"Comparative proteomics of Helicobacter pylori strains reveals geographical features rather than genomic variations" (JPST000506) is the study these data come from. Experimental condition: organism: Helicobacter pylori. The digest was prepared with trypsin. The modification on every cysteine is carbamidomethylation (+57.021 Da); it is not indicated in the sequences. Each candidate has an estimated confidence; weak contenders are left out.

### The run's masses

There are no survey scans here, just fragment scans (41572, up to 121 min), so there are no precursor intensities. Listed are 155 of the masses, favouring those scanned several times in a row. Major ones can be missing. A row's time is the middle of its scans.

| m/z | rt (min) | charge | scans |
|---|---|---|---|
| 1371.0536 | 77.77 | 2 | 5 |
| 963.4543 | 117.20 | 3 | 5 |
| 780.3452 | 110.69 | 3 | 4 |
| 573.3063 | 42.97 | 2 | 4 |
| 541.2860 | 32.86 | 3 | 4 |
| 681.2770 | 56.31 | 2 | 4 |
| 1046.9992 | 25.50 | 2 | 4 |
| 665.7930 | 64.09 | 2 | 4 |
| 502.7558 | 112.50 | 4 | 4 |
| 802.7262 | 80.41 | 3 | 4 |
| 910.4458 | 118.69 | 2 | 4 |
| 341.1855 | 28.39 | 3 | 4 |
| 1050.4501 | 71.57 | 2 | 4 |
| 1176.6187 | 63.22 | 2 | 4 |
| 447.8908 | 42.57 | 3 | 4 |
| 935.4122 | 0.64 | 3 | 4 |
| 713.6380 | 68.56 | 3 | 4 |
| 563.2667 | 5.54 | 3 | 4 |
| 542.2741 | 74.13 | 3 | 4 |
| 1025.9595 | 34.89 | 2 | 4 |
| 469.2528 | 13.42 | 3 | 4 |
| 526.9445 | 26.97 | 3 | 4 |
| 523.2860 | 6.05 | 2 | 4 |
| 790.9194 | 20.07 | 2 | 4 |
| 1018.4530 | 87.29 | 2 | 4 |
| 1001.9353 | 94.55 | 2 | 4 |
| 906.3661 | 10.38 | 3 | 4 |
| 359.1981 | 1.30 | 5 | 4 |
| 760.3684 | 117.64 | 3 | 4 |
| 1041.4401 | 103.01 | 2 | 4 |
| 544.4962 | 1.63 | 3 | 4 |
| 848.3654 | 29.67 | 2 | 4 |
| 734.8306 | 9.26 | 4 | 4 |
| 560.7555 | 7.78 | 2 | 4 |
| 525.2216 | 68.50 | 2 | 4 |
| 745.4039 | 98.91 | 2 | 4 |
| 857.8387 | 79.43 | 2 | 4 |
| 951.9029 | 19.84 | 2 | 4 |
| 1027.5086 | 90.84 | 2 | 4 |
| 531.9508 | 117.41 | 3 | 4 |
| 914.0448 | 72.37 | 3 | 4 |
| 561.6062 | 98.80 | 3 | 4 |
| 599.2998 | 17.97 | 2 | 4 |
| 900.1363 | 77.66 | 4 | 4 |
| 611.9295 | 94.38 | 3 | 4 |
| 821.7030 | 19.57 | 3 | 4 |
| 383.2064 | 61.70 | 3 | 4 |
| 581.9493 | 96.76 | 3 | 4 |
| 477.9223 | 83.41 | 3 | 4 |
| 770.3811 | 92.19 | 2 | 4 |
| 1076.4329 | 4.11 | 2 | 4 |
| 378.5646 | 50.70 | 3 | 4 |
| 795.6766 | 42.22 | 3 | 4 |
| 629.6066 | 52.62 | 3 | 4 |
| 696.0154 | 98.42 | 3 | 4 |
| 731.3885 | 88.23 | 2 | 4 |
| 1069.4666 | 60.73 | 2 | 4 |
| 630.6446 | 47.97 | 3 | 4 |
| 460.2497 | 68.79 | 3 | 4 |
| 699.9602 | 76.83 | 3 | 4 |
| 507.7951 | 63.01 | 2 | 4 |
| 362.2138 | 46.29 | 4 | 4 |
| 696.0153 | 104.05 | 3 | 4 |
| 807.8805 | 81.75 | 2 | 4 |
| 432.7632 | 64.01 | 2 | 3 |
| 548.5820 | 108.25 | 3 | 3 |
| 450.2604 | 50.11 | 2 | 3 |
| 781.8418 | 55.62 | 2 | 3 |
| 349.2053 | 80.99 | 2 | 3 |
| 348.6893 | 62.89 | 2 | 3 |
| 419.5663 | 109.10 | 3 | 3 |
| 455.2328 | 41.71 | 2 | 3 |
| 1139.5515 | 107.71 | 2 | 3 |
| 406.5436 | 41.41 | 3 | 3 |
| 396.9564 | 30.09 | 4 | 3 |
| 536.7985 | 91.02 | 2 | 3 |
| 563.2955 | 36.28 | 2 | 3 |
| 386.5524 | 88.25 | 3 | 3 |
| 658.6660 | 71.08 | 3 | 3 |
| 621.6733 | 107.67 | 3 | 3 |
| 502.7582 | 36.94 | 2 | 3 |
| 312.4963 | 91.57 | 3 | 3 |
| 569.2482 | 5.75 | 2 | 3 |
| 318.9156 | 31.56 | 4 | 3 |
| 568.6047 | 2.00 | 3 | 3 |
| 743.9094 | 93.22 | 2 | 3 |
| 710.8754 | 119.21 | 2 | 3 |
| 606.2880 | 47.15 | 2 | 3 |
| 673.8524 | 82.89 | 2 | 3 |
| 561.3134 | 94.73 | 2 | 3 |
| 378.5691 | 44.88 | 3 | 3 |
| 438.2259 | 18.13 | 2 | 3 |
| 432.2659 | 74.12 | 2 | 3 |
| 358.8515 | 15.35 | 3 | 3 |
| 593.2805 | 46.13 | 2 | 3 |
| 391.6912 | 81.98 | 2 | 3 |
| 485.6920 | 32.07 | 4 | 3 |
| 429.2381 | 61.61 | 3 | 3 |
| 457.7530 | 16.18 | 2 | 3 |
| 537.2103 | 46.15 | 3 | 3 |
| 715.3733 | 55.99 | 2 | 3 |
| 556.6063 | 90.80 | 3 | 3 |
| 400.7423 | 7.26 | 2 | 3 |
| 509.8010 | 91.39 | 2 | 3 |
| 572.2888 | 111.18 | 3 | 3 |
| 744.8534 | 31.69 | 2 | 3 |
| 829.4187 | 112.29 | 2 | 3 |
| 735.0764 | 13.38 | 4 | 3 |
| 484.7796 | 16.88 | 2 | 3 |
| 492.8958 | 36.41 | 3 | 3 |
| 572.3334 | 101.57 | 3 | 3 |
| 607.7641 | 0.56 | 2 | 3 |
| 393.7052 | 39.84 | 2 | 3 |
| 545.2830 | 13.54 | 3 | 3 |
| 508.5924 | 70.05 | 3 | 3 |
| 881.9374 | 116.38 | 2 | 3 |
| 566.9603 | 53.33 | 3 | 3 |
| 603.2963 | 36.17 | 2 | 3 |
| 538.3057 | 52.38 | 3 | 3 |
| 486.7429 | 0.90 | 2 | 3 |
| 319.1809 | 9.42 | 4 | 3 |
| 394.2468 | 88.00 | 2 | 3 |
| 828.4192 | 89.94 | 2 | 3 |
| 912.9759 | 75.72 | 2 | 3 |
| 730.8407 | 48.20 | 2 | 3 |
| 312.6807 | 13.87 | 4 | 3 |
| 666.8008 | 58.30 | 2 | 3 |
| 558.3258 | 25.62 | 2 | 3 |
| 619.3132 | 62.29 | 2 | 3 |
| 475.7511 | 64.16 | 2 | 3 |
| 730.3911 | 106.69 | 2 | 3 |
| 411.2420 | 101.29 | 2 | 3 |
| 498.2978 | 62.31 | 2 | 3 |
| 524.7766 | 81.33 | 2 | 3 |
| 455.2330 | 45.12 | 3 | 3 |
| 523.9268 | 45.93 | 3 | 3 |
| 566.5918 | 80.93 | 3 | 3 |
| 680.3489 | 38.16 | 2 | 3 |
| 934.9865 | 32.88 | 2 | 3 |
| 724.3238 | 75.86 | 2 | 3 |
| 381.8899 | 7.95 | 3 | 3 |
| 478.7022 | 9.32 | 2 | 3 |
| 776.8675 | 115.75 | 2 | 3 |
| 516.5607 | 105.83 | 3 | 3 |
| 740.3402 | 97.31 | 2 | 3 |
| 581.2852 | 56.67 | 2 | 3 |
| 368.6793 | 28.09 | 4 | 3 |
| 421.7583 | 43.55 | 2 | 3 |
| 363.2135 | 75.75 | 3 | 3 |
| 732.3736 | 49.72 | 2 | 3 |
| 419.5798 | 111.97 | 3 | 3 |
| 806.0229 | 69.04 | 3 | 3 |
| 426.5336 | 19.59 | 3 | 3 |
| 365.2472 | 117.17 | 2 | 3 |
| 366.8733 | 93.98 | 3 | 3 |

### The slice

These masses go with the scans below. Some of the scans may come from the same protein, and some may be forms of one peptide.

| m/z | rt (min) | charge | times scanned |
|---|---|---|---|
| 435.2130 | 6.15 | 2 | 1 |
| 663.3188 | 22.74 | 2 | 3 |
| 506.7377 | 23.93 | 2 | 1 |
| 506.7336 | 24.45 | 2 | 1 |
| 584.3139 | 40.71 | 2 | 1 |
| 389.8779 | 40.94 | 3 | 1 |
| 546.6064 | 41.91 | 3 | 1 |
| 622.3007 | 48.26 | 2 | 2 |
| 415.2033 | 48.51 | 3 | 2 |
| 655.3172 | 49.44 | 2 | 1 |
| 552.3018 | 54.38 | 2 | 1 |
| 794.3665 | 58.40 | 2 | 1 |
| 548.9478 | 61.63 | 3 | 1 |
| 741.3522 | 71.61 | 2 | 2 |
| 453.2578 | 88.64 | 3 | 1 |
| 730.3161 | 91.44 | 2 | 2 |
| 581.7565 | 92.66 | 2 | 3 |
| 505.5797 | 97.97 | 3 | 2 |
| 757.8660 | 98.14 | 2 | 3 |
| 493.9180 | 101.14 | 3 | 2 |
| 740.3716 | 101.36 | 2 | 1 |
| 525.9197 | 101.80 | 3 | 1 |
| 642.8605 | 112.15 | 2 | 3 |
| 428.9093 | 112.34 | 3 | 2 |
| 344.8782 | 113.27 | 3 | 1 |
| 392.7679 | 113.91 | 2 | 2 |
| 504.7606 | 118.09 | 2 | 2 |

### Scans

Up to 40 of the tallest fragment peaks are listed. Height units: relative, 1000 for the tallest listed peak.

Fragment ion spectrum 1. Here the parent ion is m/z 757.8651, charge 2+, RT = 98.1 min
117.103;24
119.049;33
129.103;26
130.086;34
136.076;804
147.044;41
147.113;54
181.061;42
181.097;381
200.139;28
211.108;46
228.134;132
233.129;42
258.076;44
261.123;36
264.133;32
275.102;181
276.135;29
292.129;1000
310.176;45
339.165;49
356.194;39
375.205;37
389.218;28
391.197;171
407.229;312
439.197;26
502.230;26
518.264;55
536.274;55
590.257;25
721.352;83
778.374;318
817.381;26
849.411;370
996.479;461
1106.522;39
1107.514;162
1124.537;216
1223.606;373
First choice: YQVQFAGGQEPYK
Assignment confidence: 0.99
Assignments:
mz,ion
147.113,y1+ +K
310.176,y2+ +Y
407.229,y3+ +P
536.274,y4+ +E
721.352,y6+ +GQ
778.374,y7+ +G
849.411,y8+ +A
996.479,y9+ +F
1124.537,y10+ +Q
1223.606,y11+ +V
292.129,b2+ +YQ
391.197,b3+ +V
129.103,y1-H2O+
130.086,y1-NH3+
389.218,y3-H2O+
518.264,y4-H2O+
1106.522,y10-H2O+
1107.514,y10-NH3+
275.102,b2-NH3+
502.230,b4-NH3+
264.133,a2+
200.139,internal QV-CO
228.134,internal QV
233.129,internal PY-CO
261.123,internal PY
276.135,internal QF
356.194,internal QVQ
375.205,internal VQF
136.076,Imm-Y

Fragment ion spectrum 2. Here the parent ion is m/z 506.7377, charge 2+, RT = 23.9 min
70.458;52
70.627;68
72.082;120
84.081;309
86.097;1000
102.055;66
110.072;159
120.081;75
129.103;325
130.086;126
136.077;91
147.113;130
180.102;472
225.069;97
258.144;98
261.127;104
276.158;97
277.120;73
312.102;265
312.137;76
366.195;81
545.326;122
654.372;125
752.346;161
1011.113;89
First choice: IM[Oxidation]FEAEEK
Assignment confidence: 0.90
Assignments:
mz,ion
147.113,y1+ +K
276.158,y2+ +E
752.346,y6+
261.127,b2+ +IM[Oxidation]
129.103,y1-H2O+
130.086,y1-NH3+
258.144,y2-H2O+
277.120,internal FE
84.081,Imm-K-NH3
86.097,Imm-L/I
102.055,Imm-E
120.081,Imm-F

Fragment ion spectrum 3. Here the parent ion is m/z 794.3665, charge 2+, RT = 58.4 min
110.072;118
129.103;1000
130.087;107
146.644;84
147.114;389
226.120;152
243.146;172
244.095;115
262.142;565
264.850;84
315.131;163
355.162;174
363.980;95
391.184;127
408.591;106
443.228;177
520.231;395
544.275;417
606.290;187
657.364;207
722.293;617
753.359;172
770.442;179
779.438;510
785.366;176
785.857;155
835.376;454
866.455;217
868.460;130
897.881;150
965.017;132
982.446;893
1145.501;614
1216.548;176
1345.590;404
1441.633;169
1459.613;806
First choice: KNEAYFISDEEDK
Assignment confidence: 0.90
Assignments:
mz,ion
147.114,y1+ +K
262.142,y2+ +D
391.184,y3+ +E
520.231,y4+ +E
722.293,y6+ +SD
835.376,y7+ +I
982.446,y8+ +F
1145.501,y9+ +Y
1216.548,y10+ +A
1345.590,y11+ +E
1459.613,y12+ +N
243.146,b2+ +KN
443.228,b4+ +EA
606.290,b5+ +Y
753.359,b6+ +F
866.455,b7+ +I
1441.633,b12+
129.103,y1-H2O+
130.087,y1-NH3+
226.120,b2-NH3+
355.162,b3-NH3+
785.366,precursor-H2O++
785.857,precursor-NH3++
244.095,internal NE
315.131,internal NEA

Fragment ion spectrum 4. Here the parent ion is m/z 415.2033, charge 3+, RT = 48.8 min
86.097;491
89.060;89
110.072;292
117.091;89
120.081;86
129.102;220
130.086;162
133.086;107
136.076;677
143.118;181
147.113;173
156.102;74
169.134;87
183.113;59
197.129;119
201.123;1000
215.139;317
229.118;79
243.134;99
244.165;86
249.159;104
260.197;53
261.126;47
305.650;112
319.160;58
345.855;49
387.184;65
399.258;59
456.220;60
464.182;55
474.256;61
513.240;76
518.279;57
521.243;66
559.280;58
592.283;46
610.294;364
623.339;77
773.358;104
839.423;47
First choice: DIEIYPGHGDK
Assignment confidence: 0.99
Assignments:
mz,ion
147.113,y1+ +K
319.160,y3+ +GD
456.220,y4+ +H
513.240,y5+ +G
610.294,y6+ +P
305.650,y6++
773.358,y7+ +Y
387.184,y7++
229.118,b2+ +DI
129.102,y1-H2O+
130.086,y1-NH3+
592.283,y6-H2O+
201.123,a2+
215.139,internal IE-CO
243.134,internal IE
86.097,Imm-L/I
110.072,Imm-H
136.076,Imm-Y

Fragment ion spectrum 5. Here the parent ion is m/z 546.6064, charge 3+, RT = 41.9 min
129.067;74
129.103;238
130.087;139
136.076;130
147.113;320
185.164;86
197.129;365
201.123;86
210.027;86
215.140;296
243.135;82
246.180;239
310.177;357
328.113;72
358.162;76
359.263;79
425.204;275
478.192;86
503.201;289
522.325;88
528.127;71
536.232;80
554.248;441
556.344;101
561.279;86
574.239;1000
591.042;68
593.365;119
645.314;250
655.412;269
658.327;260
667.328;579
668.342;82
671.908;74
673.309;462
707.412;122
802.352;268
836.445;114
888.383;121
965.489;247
First choice: RECGAVEENAYIVK
Assignment confidence: 0.90
Assignments:
mz,ion
147.113,y1+ +K
246.180,y2+ +V
359.263,y3+ +I
522.325,y4+ +Y
593.365,y5+ +A
707.412,y6+ +N
836.445,y7+ +E
965.489,y8+ +E
503.201,b4+
574.239,b5+ +A
673.309,b6+ +V
802.352,b7+ +E
129.103,y1-H2O+
130.087,y1-NH3+
645.314,a6+
129.067,internal GA
358.162,internal VEE
478.192,internal ENAY
136.076,Imm-Y

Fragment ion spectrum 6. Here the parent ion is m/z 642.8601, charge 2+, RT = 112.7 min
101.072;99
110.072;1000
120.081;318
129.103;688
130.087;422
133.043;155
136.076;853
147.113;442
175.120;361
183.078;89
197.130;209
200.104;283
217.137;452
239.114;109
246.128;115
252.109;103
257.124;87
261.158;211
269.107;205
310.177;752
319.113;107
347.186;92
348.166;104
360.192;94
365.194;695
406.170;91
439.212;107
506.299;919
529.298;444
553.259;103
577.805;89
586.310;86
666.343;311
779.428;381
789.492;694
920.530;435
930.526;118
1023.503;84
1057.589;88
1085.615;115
First choice: INHMGIIPVYK
Assignment confidence: 0.99
Assignments:
mz,ion
147.113,y1+ +K
310.177,y2+ +Y
506.299,y4+ +PV
789.492,y7+ +GII
920.530,y8+ +M
1057.589,y9+ +H
529.298,y9++
365.194,b3+ +INH
553.259,b5+ +MG
666.343,b6+ +I
779.428,b7+ +I
129.103,y1-H2O+
130.087,y1-NH3+
577.805,y10-NH3++
347.186,b3-H2O+
348.166,b3-NH3+
197.130,internal PV
252.109,internal NH
269.107,internal HM
360.192,internal PVY
439.212,internal HMGI
110.072,Imm-H
136.076,Imm-Y

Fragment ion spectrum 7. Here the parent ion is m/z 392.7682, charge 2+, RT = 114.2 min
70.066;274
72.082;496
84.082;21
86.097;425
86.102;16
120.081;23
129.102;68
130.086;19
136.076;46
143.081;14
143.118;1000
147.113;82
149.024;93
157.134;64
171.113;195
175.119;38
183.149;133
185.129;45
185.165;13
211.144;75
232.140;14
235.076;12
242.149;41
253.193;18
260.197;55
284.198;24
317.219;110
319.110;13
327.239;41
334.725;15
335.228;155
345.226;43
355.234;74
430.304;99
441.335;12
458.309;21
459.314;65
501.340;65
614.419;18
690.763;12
First choice: AVLALGLK
Assignment confidence: 0.99
Assignments:
mz,ion
147.113,y1+ +K
260.197,y2+ +L
317.219,y3+ +G
430.304,y4+ +L
501.340,y5+ +A
614.419,y6+ +L
171.113,b2+ +AV
284.198,b3+ +L
355.234,b4+ +A
129.102,y1-H2O+
130.086,y1-NH3+
143.118,a2+
327.239,a4+
157.134,internal LA-CO
185.129,internal LA
242.149,internal ALG
72.082,Imm-V
84.082,Imm-K-NH3
86.097,Imm-L/I

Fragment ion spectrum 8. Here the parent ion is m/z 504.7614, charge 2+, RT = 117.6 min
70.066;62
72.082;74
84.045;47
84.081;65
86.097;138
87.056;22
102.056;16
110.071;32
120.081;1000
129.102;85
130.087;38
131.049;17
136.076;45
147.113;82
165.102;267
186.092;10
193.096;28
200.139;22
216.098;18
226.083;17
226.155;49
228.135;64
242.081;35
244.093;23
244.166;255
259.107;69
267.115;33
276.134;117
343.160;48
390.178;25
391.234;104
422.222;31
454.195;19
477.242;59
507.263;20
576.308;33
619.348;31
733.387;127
First choice: FQNLDFPK
Assignment confidence: 0.99
Assignments:
mz,ion
147.113,y1+ +K
244.166,y2+ +P
391.234,y3+ +F
619.348,y5+ +LD
733.387,y6+ +N
276.134,b2+ +FQ
390.178,b3+ +N
129.102,y1-H2O+
130.087,y1-NH3+
226.155,y2-H2O+
422.222,y7-H2O++
259.107,b2-NH3+
200.139,internal NL-CO
228.135,internal NL
343.160,internal NLD
70.066,Imm-P
84.045,Imm-Q-NH3
84.081,Imm-K-NH3
86.097,Imm-L/I
87.056,Imm-N
120.081,Imm-F

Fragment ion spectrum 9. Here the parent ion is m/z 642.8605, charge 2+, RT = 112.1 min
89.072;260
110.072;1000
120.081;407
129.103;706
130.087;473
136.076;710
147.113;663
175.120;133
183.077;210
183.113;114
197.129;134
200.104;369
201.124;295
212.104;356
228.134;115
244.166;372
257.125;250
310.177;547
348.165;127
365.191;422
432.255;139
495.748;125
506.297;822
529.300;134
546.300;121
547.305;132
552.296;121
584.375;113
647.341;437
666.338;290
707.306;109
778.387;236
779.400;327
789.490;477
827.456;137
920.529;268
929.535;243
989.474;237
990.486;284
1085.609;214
Same precursor as scan 6. Shared peaks include that scan's b3+, b6+, y1+, y2+, y4+, y7+, y8+ and y9++.
First choice: INHMGIIPVYK
Assignment confidence: 0.99
Assignments:
mz,ion
147.113,y1+ +K
310.177,y2+ +Y
506.297,y4+ +PV
789.490,y7+ +GII
920.529,y8+ +M
529.300,y9++ +H
228.134,b2+ +IN
365.191,b3+ +H
666.338,b6+ +MGI
129.103,y1-H2O+
130.087,y1-NH3+
348.165,b3-NH3+
197.129,internal PV
110.072,Imm-H
136.076,Imm-Y

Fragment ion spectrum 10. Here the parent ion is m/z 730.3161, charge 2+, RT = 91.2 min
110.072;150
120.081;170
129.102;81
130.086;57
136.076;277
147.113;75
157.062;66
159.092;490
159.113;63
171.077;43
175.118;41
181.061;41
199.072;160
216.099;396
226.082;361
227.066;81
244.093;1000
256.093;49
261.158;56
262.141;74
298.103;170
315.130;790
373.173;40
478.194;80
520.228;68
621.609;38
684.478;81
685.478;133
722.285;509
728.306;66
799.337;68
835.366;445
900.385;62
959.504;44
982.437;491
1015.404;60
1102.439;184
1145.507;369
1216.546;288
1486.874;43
Compared with scan 3, this peptide measures about 128.10 Da lighter. Recurring here: that scan's y1+, y2+, y4+, y6+, y7+, y8+, y9+ and y10+. Moved by the same mass: scan 3's b4+ to 315.130 (b3+ here), b5+ to 478.194 (b4+ here).
First choice: NEAYFISDEEDK
Assignment confidence: 0.99
Assignments:
mz,ion
147.113,y1+ +K
262.141,y2+ +D
520.228,y4+ +EE
722.285,y6+ +SD
835.366,y7+ +I
982.437,y8+ +F
1145.507,y9+ +Y
1216.546,y10+ +A
244.093,b2+ +NE
315.130,b3+ +A
478.194,b4+ +Y
129.102,y1-H2O+
130.086,y1-NH3+
373.173,y3-H2O+
226.082,b2-H2O+
227.066,b2-NH3+
298.103,b3-NH3+
216.099,a2+
261.158,internal FI
120.081,Imm-F
136.076,Imm-Y

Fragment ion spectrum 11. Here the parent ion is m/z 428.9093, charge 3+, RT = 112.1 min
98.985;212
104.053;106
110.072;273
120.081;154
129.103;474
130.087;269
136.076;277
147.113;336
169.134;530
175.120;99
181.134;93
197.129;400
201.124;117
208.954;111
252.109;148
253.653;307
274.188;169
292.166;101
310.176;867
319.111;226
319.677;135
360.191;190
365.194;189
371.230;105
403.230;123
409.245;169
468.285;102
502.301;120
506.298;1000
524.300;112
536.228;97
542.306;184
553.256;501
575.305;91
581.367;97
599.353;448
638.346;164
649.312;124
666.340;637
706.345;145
The same neutral mass as scan 9, in a different charge state and at about the same time. Shared peaks include scan 9's b3+, b6+, y1+, y2+ and y4+.
First choice: INHMGIIPVYK
Assignment confidence: 0.99
Assignments:
mz,ion
147.113,y1+ +K
310.176,y2+ +Y
409.245,y3+ +V
506.298,y4+ +P
253.653,y4++
365.194,b3+ +INH
553.256,b5+ +MG
666.340,b6+ +I
129.103,y1-H2O+
130.087,y1-NH3+
292.166,y2-H2O+
536.228,b5-NH3+
649.312,b6-NH3+
638.346,a6+
169.134,internal PV-CO
197.129,internal PV
252.109,internal NH
360.191,internal PVY
104.053,Imm-M
110.072,Imm-H
136.076,Imm-Y

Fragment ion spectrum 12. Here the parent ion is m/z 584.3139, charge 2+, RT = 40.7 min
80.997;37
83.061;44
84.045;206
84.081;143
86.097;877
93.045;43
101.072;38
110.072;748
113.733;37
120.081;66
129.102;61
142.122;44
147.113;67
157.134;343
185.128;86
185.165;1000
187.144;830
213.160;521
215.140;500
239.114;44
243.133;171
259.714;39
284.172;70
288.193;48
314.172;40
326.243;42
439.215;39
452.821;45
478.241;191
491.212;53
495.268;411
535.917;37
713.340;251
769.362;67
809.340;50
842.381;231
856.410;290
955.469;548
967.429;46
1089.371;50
First choice: LVLESMPNHK
Assignment confidence: 0.99
Assignments:
mz,ion
147.113,y1+ +K
284.172,y2+ +H
495.268,y4+ +PN
713.340,y6+ +SM
842.381,y7+ +E
955.469,y8+ +L
478.241,y8++
213.160,b2+ +LV
326.243,b3+ +L
129.102,y1-H2O+
185.165,a2+
215.140,internal LE-CO
243.133,internal LE
84.045,Imm-E-H2O
84.081,Imm-K-NH3
86.097,Imm-L/I
110.072,Imm-H

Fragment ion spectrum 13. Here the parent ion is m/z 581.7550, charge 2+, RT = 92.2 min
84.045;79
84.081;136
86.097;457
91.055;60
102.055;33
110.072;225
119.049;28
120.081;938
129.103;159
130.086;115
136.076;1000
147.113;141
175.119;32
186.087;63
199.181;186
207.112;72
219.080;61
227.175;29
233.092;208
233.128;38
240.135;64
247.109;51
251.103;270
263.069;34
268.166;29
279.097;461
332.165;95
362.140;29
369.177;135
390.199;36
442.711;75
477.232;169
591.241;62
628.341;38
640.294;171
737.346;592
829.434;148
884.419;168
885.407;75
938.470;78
First choice: YDFPYSNEK
Assignment confidence: 0.99
Assignments:
mz,ion
147.113,y1+ +K
390.199,y3+ +NE
477.232,y4+ +S
640.294,y5+ +Y
737.346,y6+ +P
369.177,y6++
884.419,y7+ +F
442.711,y7++
279.097,b2+ +YD
129.103,y1-H2O+
130.086,y1-NH3+
251.103,a2+
591.241,internal PYSNE
84.045,Imm-E-H2O
84.081,Imm-K-NH3
102.055,Imm-E
120.081,Imm-F
136.076,Imm-Y

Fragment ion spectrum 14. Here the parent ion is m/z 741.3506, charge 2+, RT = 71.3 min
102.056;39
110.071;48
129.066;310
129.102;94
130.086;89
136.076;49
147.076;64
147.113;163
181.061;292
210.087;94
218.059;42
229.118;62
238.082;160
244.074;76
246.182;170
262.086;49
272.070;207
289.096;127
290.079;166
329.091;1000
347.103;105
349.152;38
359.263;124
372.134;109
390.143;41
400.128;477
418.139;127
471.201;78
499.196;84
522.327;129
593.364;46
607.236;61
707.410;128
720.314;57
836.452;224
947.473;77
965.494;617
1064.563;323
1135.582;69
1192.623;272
Relative to scan 5, this peptide measures about 156.11 Da lighter. The peaks in common include scan 5's y1+, y2+, y3+, y4+, y5+, y6+, y7+ and y8+. Shifted by that mass: scan 5's b5+ to 418.139 (b4+ here).
First choice: ECGAVEENAYIVK
Assignment confidence: 0.99
Assignments:
mz,ion
147.113,y1+ +K
246.182,y2+ +V
359.263,y3+ +I
522.327,y4+ +Y
593.364,y5+ +A
707.410,y6+ +N
836.452,y7+ +E
965.494,y8+ +E
1064.563,y9+ +V
1192.623,y11+ +GA
290.079,b2+ +EC
347.103,b3+ +G
418.139,b4+ +A
129.102,y1-H2O+
130.086,y1-NH3+
947.473,y8-H2O+
272.070,b2-H2O+
329.091,b3-H2O+
400.128,b4-H2O+
499.196,b5-H2O+
102.056,a1+
262.086,a2+
390.143,a4+
129.066,internal GA
218.059,internal CG
229.118,internal VE
289.096,internal CGA
349.152,internal NAY
136.076,Imm-Y

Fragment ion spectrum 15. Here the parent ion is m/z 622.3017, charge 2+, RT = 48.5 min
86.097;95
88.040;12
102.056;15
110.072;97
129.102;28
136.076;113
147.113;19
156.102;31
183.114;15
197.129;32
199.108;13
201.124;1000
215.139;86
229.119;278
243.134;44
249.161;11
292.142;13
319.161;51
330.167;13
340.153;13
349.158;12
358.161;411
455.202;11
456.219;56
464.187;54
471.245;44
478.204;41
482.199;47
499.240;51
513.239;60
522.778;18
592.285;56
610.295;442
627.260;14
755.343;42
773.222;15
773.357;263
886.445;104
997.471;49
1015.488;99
Same neutral mass as scan 4, in a different charge state and at about the same time. Recurring here: that scan's b2+, y1+, y3+, y4+, y5+, y6+ and y7+.
First choice: DIEIYPGHGDK
Assignment confidence: 0.99
Assignments:
mz,ion
147.113,y1+ +K
319.161,y3+ +GD
456.219,y4+ +H
513.239,y5+ +G
610.295,y6+ +P
773.357,y7+ +Y
886.445,y8+ +I
1015.488,y9+ +E
229.119,b2+ +DI
358.161,b3+ +E
471.245,b4+ +I
129.102,y1-H2O+
592.285,y6-H2O+
755.343,y7-H2O+
997.471,y9-H2O+
499.240,y9-H2O++
340.153,b3-H2O+
88.040,a1+
201.124,a2+
330.167,a3+
215.139,internal IE-CO
243.134,internal IE
292.142,internal PGH
455.202,internal YPGH
464.187,internal PGHGD
86.097,Imm-L/I
102.056,Imm-E
110.072,Imm-H
136.076,Imm-Y

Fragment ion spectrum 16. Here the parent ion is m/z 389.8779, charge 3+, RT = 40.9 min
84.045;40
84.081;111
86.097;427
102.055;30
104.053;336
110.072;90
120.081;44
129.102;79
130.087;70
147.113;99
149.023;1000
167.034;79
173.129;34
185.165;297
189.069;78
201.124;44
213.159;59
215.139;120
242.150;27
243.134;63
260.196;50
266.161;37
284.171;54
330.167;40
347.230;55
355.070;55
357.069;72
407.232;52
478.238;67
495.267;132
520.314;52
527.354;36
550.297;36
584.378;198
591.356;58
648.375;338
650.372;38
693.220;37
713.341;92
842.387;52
Same neutral mass as scan 12, at another charge and at about the same time. Shared peaks include scan 12's b2+, y1+, y2+, y4+, y6+, y7+ and y8++.
First choice: LVLESMPNHK
Assignment confidence: 0.99
Assignments:
mz,ion
147.113,y1+ +K
284.171,y2+ +H
495.267,y4+ +PN
713.341,y6+ +SM
842.387,y7+ +E
478.238,y8++ +L
213.159,b2+ +LV
129.102,y1-H2O+
130.087,y1-NH3+
266.161,y2-H2O+
185.165,a2+
330.167,internal LES
84.045,Imm-E-H2O
84.081,Imm-K-NH3
86.097,Imm-L/I
102.055,Imm-E
104.053,Imm-M
110.072,Imm-H
Probable co-eluting peptide: MGALM[Oxidation]LK, 2+, precursor 390.21. Ions: b2+ 189.069, y2+ 260.196, y3+ 407.232, y4+ 520.314, y5+ 591.356, y6+ 648.375

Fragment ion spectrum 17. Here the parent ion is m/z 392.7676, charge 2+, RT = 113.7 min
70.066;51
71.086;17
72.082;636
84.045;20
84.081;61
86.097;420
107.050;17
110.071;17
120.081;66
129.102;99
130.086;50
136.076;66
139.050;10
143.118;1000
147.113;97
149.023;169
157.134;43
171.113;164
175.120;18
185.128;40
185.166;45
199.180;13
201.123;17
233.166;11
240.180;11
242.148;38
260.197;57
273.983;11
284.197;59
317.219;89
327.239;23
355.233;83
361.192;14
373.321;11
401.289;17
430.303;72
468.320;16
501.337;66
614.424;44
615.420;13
The same precursor as scan 7. Recurring here: that scan's b3+, b4+, y1+, y2+, y3+, y4+, y5+ and y6+.
First choice: AVLALGLK
Assignment confidence: 0.99
Assignments:
mz,ion
147.113,y1+ +K
260.197,y2+ +L
317.219,y3+ +G
430.303,y4+ +L
501.337,y5+ +A
614.424,y6+ +L
171.113,b2+ +AV
284.197,b3+ +L
355.233,b4+ +A
468.320,b5+ +L
129.102,y1-H2O+
130.086,y1-NH3+
143.118,a2+
327.239,a4+
157.134,internal LA-CO
185.128,internal LA
242.148,internal ALG
72.082,Imm-V
84.081,Imm-K-NH3
86.097,Imm-L/I

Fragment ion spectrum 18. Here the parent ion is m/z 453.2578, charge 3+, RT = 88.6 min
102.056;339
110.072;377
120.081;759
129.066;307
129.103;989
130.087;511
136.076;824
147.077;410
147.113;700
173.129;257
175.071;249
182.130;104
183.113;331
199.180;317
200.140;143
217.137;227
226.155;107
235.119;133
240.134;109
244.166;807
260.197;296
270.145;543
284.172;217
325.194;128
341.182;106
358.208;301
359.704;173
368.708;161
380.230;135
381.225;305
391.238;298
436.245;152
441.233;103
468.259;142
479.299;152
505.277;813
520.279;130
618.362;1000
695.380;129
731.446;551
First choice: unknown

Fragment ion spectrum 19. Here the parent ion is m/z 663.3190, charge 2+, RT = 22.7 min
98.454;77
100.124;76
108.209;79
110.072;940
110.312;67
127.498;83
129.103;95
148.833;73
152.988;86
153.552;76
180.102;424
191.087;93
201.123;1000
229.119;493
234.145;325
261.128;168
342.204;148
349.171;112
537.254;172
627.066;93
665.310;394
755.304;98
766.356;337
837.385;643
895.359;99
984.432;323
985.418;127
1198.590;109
First choice: DIIM[Oxidation]ATGASTDSK
Assignment confidence: 0.99
Assignments:
mz,ion
234.145,y2+ +SK
349.171,y3+ +D
537.254,y5+ +ST
665.310,y7+ +GA
766.356,y8+ +T
837.385,y9+ +A
984.432,y10+ +M[Oxidation]
229.119,b2+ +DI
342.204,b3+ +I
129.103,y1-H2O+
201.123,a2+
261.128,internal IM[Oxidation]

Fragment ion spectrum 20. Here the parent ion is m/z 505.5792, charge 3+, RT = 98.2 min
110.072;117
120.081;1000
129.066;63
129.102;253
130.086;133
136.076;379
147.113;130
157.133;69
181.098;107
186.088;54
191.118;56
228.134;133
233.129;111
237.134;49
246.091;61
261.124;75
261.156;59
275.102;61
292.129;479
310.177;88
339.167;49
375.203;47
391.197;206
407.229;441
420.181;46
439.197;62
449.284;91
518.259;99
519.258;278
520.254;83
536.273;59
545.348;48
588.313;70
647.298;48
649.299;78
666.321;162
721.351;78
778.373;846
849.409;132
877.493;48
Same neutral mass as scan 1, at another charge and at about the same time. Shared peaks include that scan's b3+, y1+, y2+, y3+, y4+, y6+, y7+ and y8+.
First choice: YQVQFAGGQEPYK
Assignment confidence: 0.99
Assignments:
mz,ion
147.113,y1+ +K
310.177,y2+ +Y
407.229,y3+ +P
536.273,y4+ +E
721.351,y6+ +GQ
778.373,y7+ +G
849.409,y8+ +A
292.129,b2+ +YQ
391.197,b3+ +V
519.258,b4+ +Q
666.321,b5+ +F
129.102,y1-H2O+
130.086,y1-NH3+
518.259,y4-H2O+
647.298,y5-NH3+
275.102,b2-NH3+
649.299,b5-NH3+
129.066,internal AG
186.088,internal GQ
228.134,internal QV
233.129,internal PY-CO
261.124,internal PY
375.203,internal VQF
120.081,Imm-F
136.076,Imm-Y

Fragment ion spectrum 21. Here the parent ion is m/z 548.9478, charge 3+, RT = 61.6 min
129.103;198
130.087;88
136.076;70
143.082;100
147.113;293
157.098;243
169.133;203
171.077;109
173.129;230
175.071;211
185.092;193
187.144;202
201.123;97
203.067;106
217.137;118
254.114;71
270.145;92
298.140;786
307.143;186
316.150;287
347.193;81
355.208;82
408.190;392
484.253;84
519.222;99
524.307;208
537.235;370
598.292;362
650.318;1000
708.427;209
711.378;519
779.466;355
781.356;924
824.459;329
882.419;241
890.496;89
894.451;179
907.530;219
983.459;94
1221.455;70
First choice: SPSLSM[Oxidation]TTIINEHAK
Assignment confidence: 0.99
Assignments:
mz,ion
147.113,y1+ +K
355.208,y3+ +HA
484.253,y4+ +E
598.292,y5+ +N
711.378,y6+ +I
824.459,y7+ +I
185.092,b2+ +SP
129.103,y1-H2O+
130.087,y1-NH3+
201.123,y2-NH3+
347.193,y6-H2O++
254.114,b3-H2O+
157.098,a2+
Probable co-eluting peptide: DSLMLETCK, 2+, precursor 548.75. Ions: b2+ 203.067, y2+ 307.143, b3+ 316.150, y3+ 408.190, y4+ 537.235, y5+ 650.318, y6+ 781.356

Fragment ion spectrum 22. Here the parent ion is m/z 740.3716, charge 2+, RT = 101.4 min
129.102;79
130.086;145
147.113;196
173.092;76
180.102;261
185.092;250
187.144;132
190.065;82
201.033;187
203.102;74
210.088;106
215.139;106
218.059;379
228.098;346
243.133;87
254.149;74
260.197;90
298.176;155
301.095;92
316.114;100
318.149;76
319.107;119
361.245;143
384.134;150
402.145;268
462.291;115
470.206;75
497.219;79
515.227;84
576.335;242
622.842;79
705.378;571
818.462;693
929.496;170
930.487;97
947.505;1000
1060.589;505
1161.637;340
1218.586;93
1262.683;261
First choice: GCTTLEIENTTIK
Assignment confidence: 0.99
Assignments:
mz,ion
147.113,y1+ +K
260.197,y2+ +I
361.245,y3+ +T
462.291,y4+ +T
576.335,y5+ +N
705.378,y6+ +E
818.462,y7+ +I
947.505,y8+ +E
1060.589,y9+ +L
1161.637,y10+ +T
1262.683,y11+ +T
218.059,b2+ +GC
319.107,b3+ +T
129.102,y1-H2O+
130.086,y1-NH3+
929.496,y8-H2O+
622.842,y11-H2O++
301.095,b3-H2O+
402.145,b4-H2O+
515.227,b5-H2O+
190.065,a2+
185.092,internal TT-H2O
187.144,internal TL-CO
203.102,internal TT
215.139,internal TL
243.133,internal LE

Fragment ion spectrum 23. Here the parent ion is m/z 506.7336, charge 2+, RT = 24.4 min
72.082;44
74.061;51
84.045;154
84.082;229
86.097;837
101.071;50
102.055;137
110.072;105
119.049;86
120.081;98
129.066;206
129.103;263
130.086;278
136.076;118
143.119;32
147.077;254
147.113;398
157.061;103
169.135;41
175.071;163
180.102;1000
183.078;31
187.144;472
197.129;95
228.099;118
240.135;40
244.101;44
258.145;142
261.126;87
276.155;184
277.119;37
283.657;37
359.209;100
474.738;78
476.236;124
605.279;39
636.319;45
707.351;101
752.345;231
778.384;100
Same precursor as scan 2. Shared peaks include that scan's b2+, y1+, y2+ and y6+.
First choice: IM[Oxidation]FEAEEK
Assignment confidence: 0.90
Assignments:
mz,ion
147.113,y1+ +K
276.155,y2+ +E
476.236,y4+ +AE
605.279,y5+ +E
752.345,y6+ +F
261.126,b2+ +IM[Oxidation]
129.103,y1-H2O+
130.086,y1-NH3+
258.145,y2-H2O+
197.129,b2-CH4SO+
474.738,precursor-CH4SO++
84.045,Imm-E-H2O
84.082,Imm-K-NH3
86.097,Imm-L/I
102.055,Imm-E
120.081,Imm-F

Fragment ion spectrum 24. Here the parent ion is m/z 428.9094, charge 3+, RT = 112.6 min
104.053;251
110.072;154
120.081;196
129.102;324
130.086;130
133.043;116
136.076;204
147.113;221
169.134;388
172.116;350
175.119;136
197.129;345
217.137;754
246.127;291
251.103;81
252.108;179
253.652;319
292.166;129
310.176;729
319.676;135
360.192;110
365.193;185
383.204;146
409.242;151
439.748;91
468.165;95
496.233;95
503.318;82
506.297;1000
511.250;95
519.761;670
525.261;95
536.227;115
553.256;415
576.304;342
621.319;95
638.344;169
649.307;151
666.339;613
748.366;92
The same neutral mass as scan 9, at another charge and at about the same time. Recurring here: scan 9's b3+, b6+, y1+, y2+ and y4+.
First choice: INHMGIIPVYK
Assignment confidence: 0.99
Assignments:
mz,ion
147.113,y1+ +K
310.176,y2+ +Y
409.242,y3+ +V
506.297,y4+ +P
253.652,y4++
365.193,b3+ +INH
496.233,b4+ +M
553.256,b5+ +G
666.339,b6+ +I
129.102,y1-H2O+
130.086,y1-NH3+
292.166,y2-H2O+
536.227,b5-NH3+
649.307,b6-NH3+
525.261,a5+
638.344,a6+
169.134,internal PV-CO
197.129,internal PV
252.108,internal NH
360.192,internal PVY
104.053,Imm-M
110.072,Imm-H
136.076,Imm-Y

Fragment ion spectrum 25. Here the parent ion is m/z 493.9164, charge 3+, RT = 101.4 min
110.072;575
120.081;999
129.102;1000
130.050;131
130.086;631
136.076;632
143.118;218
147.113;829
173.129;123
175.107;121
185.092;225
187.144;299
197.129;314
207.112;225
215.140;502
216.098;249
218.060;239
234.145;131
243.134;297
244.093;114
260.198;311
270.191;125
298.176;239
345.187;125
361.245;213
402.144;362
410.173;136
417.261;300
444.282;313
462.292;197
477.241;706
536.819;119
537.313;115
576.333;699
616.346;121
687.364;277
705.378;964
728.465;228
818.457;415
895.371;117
Same neutral mass as scan 22, in a different charge state and at about the same time. Recurring here: scan 22's b2+, y1+, y2+, y3+, y4+, y5+, y6+ and y7+.
First choice: GCTTLEIENTTIK
Assignment confidence: 0.99
Assignments:
mz,ion
147.113,y1+ +K
260.198,y2+ +I
361.245,y3+ +T
462.292,y4+ +T
576.333,y5+ +N
705.378,y6+ +E
818.457,y7+ +I
218.060,b2+ +GC
129.102,y1-H2O+
130.086,y1-NH3+
444.282,y4-H2O+
687.364,y6-H2O+
402.144,b4-H2O+

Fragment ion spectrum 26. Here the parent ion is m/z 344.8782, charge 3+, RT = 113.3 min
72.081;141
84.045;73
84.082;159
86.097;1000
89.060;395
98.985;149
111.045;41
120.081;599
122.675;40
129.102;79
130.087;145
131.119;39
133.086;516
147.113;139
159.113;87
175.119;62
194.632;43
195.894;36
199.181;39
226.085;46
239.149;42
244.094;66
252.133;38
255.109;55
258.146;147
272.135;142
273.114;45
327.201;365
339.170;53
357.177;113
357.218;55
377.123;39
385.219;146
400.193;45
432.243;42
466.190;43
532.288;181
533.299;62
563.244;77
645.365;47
First choice: DRIFLLQK
Assignment confidence: 0.98
Assignments:
mz,ion
147.113,y1+ +K
194.632,y3++ +LQ
272.135,b2+ +DR
385.219,b3+ +I
532.288,b4+ +F
645.365,b5+ +L
129.102,y1-H2O+
130.087,y1-NH3+
258.146,y2-NH3+
255.109,b2-NH3+
84.045,Imm-Q-NH3
84.082,Imm-K-NH3
86.097,Imm-L/I
120.081,Imm-F

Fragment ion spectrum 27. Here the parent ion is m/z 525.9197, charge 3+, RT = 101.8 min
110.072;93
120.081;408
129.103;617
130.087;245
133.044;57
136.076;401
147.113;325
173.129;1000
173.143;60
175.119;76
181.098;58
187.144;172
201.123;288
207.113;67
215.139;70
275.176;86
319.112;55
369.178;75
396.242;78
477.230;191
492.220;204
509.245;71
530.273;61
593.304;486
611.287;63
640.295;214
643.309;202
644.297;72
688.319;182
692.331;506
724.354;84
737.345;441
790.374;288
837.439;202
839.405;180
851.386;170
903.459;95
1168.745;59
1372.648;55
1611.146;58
Against scan 13, the neutral mass is about 413.24 Da heavier. Recurring here: scan 13's y1+, y4+, y5+, y6+ and y6++. Moved by the same mass: scan 13's b2+ to 692.331 (b6+ here).
First choice: SIGRYDFPYSNEK
Assignment confidence: 0.99
Assignments:
mz,ion
147.113,y1+ +K
477.230,y4+ +SNE
640.295,y5+ +Y
737.345,y6+ +P
369.178,y6++
688.319,y11++
201.123,b2+ +SI
692.331,b6+
839.405,b7+ +F
129.103,y1-H2O+
130.087,y1-NH3+
173.129,a2+
492.220,internal GRYD
120.081,Imm-F
136.076,Imm-Y

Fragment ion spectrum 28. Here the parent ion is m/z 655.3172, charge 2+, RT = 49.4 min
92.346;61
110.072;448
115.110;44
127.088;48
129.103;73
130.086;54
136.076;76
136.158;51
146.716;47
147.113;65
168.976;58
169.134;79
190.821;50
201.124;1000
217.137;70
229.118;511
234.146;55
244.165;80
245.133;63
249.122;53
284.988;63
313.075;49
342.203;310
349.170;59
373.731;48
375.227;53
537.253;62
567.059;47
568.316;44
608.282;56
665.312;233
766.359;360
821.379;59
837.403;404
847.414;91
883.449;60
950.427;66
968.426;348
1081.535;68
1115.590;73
Relative to scan 19, the neutral mass is about 16.00 Da lighter. Recurring here: scan 19's b2+, b3+, y2+, y3+, y5+, y7+, y8+ and y9+. Moved by the same mass: scan 19's y10+ to 968.426.
First choice: DIIMATGASTDSK
Assignment confidence: 0.99
Assignments:
mz,ion
147.113,y1+ +K
234.146,y2+ +S
349.170,y3+ +D
537.253,y5+ +ST
608.282,y6+ +A
665.312,y7+ +G
766.359,y8+ +T
837.403,y9+ +A
968.426,y10+ +M
1081.535,y11+ +I
229.118,b2+ +DI
342.203,b3+ +I
129.103,y1-H2O+
130.086,y1-NH3+
950.427,y10-H2O+
201.124,a2+
217.137,internal IM-CO
245.133,internal IM

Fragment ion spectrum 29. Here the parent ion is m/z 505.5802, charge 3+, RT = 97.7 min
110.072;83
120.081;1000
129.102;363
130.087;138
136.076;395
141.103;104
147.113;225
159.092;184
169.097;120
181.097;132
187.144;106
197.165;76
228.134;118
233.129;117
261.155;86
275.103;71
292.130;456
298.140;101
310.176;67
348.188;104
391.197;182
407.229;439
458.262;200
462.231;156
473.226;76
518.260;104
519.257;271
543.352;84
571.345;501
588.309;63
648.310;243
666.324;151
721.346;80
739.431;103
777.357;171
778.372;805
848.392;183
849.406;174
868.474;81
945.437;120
The same precursor as scan 20. The peaks in common include scan 20's b4+, b5+, y1+, y2+, y3+, y6+, y7+ and y8+.
First choice: YQVQFAGGQEPYK
Assignment confidence: 0.99
Assignments:
mz,ion
147.113,y1+ +K
310.176,y2+ +Y
407.229,y3+ +P
721.346,y6+ +GQE
778.372,y7+ +G
849.406,y8+ +A
292.130,b2+ +YQ
391.197,b3+ +V
519.257,b4+ +Q
666.324,b5+ +F
129.102,y1-H2O+
130.087,y1-NH3+
518.260,y4-H2O+
275.103,b2-NH3+
648.310,b5-H2O+
777.357,b7-NH3+
228.134,internal QV
120.081,Imm-F
136.076,Imm-Y

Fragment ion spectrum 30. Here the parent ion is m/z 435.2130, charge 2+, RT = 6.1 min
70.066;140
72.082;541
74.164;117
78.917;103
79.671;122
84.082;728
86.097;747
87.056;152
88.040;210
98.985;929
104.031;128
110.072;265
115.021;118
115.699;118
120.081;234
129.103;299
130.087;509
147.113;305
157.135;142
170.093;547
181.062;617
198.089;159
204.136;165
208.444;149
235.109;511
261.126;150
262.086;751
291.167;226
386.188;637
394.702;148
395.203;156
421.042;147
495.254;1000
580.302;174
First choice: NM[Oxidation]LGFSGK
Assignment confidence: 0.99
Assignments:
mz,ion
147.113,y1+ +K
204.136,y2+ +G
291.167,y3+ +S
495.254,y5+ +GF
262.086,b2+ +NM[Oxidation]
129.103,y1-H2O+
130.087,y1-NH3+
198.089,b2-CH4SO+
87.056,a1+
84.082,Imm-K-NH3
86.097,Imm-L/I
120.081,Imm-F

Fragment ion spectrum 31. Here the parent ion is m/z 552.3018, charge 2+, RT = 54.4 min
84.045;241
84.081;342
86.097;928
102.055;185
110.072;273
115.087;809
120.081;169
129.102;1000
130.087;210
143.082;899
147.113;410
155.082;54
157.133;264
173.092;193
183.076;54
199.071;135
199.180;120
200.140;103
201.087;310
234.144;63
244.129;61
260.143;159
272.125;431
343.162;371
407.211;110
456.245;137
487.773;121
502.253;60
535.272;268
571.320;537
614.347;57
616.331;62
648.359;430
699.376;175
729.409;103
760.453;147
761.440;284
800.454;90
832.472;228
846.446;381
First choice: unassigned
Seems to contain ions of: MKFQPLGER, 2+, precursor 553.30. Ions: b2+ 260.143, b3+ 407.211, b4+ 535.272, y5+ 571.320, y6+ 699.376, y7+ 846.446

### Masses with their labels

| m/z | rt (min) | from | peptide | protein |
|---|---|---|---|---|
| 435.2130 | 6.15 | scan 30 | NM[Oxidation]LGFSGK | deoB |
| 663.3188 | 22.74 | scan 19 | DIIM[Oxidation]ATGASTDSK | a variant or close relative of deoB |
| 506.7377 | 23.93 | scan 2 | IM[Oxidation]FEAEEK | Uncharacterized protein (A0A2A6TTK6) |
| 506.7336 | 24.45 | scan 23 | IM[Oxidation]FEAEEK | Uncharacterized protein (A0A2A6TTK6) |
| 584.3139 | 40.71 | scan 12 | LVLESMPNHK | trmB |
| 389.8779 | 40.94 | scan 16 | LVLESMPNHK | trmB |
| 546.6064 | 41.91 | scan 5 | RECGAVEENAYIVK | MBL fold metallo-hydrolase (A0A086RTG6) |
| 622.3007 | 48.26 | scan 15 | DIEIYPGHGDK | MBL fold metallo-hydrolase (A0A086RTG6) |
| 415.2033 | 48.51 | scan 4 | DIEIYPGHGDK | MBL fold metallo-hydrolase (A0A086RTG6) |
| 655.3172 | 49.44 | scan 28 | DIIMATGASTDSK | a variant or close relative of deoB |
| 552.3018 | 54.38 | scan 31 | not assigned | - |
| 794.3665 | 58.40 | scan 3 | KNEAYFISDEEDK | HP_0664 |
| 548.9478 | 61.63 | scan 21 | SPSLSM[Oxidation]TTIINEHAK | a variant or close relative of jhp_0673 |
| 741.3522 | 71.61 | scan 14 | ECGAVEENAYIVK | MBL fold metallo-hydrolase (A0A086RTG6) |
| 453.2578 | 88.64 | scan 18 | not assigned | - |
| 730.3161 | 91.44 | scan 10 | NEAYFISDEEDK | HP_0664 |
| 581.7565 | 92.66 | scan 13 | YDFPYSNEK | MBL fold metallo-hydrolase (A0A086RTG6) |
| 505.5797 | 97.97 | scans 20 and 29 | YQVQFAGGQEPYK | jhp_0673 (or a close relative) |
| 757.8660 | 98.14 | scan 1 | YQVQFAGGQEPYK | jhp_0673 (or a close relative) |
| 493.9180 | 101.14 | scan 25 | GCTTLEIENTTIK | MBL fold metallo-hydrolase (A0A086RTG6) |
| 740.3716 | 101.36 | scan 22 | GCTTLEIENTTIK | MBL fold metallo-hydrolase (A0A086RTG6) |
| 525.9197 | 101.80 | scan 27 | SIGRYDFPYSNEK | MBL fold metallo-hydrolase (A0A086RTG6) |
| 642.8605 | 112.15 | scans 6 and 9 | INHMGIIPVYK | jhp_0673 (or a close relative) |
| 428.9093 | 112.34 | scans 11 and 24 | INHMGIIPVYK | jhp_0673 (or a close relative) |
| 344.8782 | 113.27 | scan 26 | DRIFLLQK | trmB |
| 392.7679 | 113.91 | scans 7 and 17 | AVLALGLK | jhp_0673 (or a close relative) |
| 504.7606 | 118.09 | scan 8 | FQNLDFPK | MBL fold metallo-hydrolase (A0A086RTG6) |

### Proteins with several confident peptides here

- Scans 1, 6, 7, 9, 11, 17, 20, 21, 24 and 29: 4 peptides of Uncharacterized aminotransferase jhp_0673 (jhp_0673, Q9ZLA7) or of its close relatives.
- Scans 3 and 10: 2 peptides of UPF0763 protein HP_0664 (HP_0664, P64663). These scans cover residues 49-61 of its 171 residues.
- Scans 4, 5, 8, 13, 14, 15, 22, 25 and 27: 7 peptides of MBL fold metallo-hydrolase (HG562_02875, A0A086RTG6). These scans cover residues 6-19, 106-118, 148-160 and 169-187 of its 205 residues.
- Scans 12, 16 and 26: 2 peptides of tRNA (guanine-N(7)-)-methyltransferase (trmB, A0ABD7CC46). These scans cover residues 45-52 and 179-188 of its 393 residues.
- Scans 19, 28 and 30: 2 peptides of Phosphopentomutase (deoB, A0ABD6QYG0) or of its close relatives.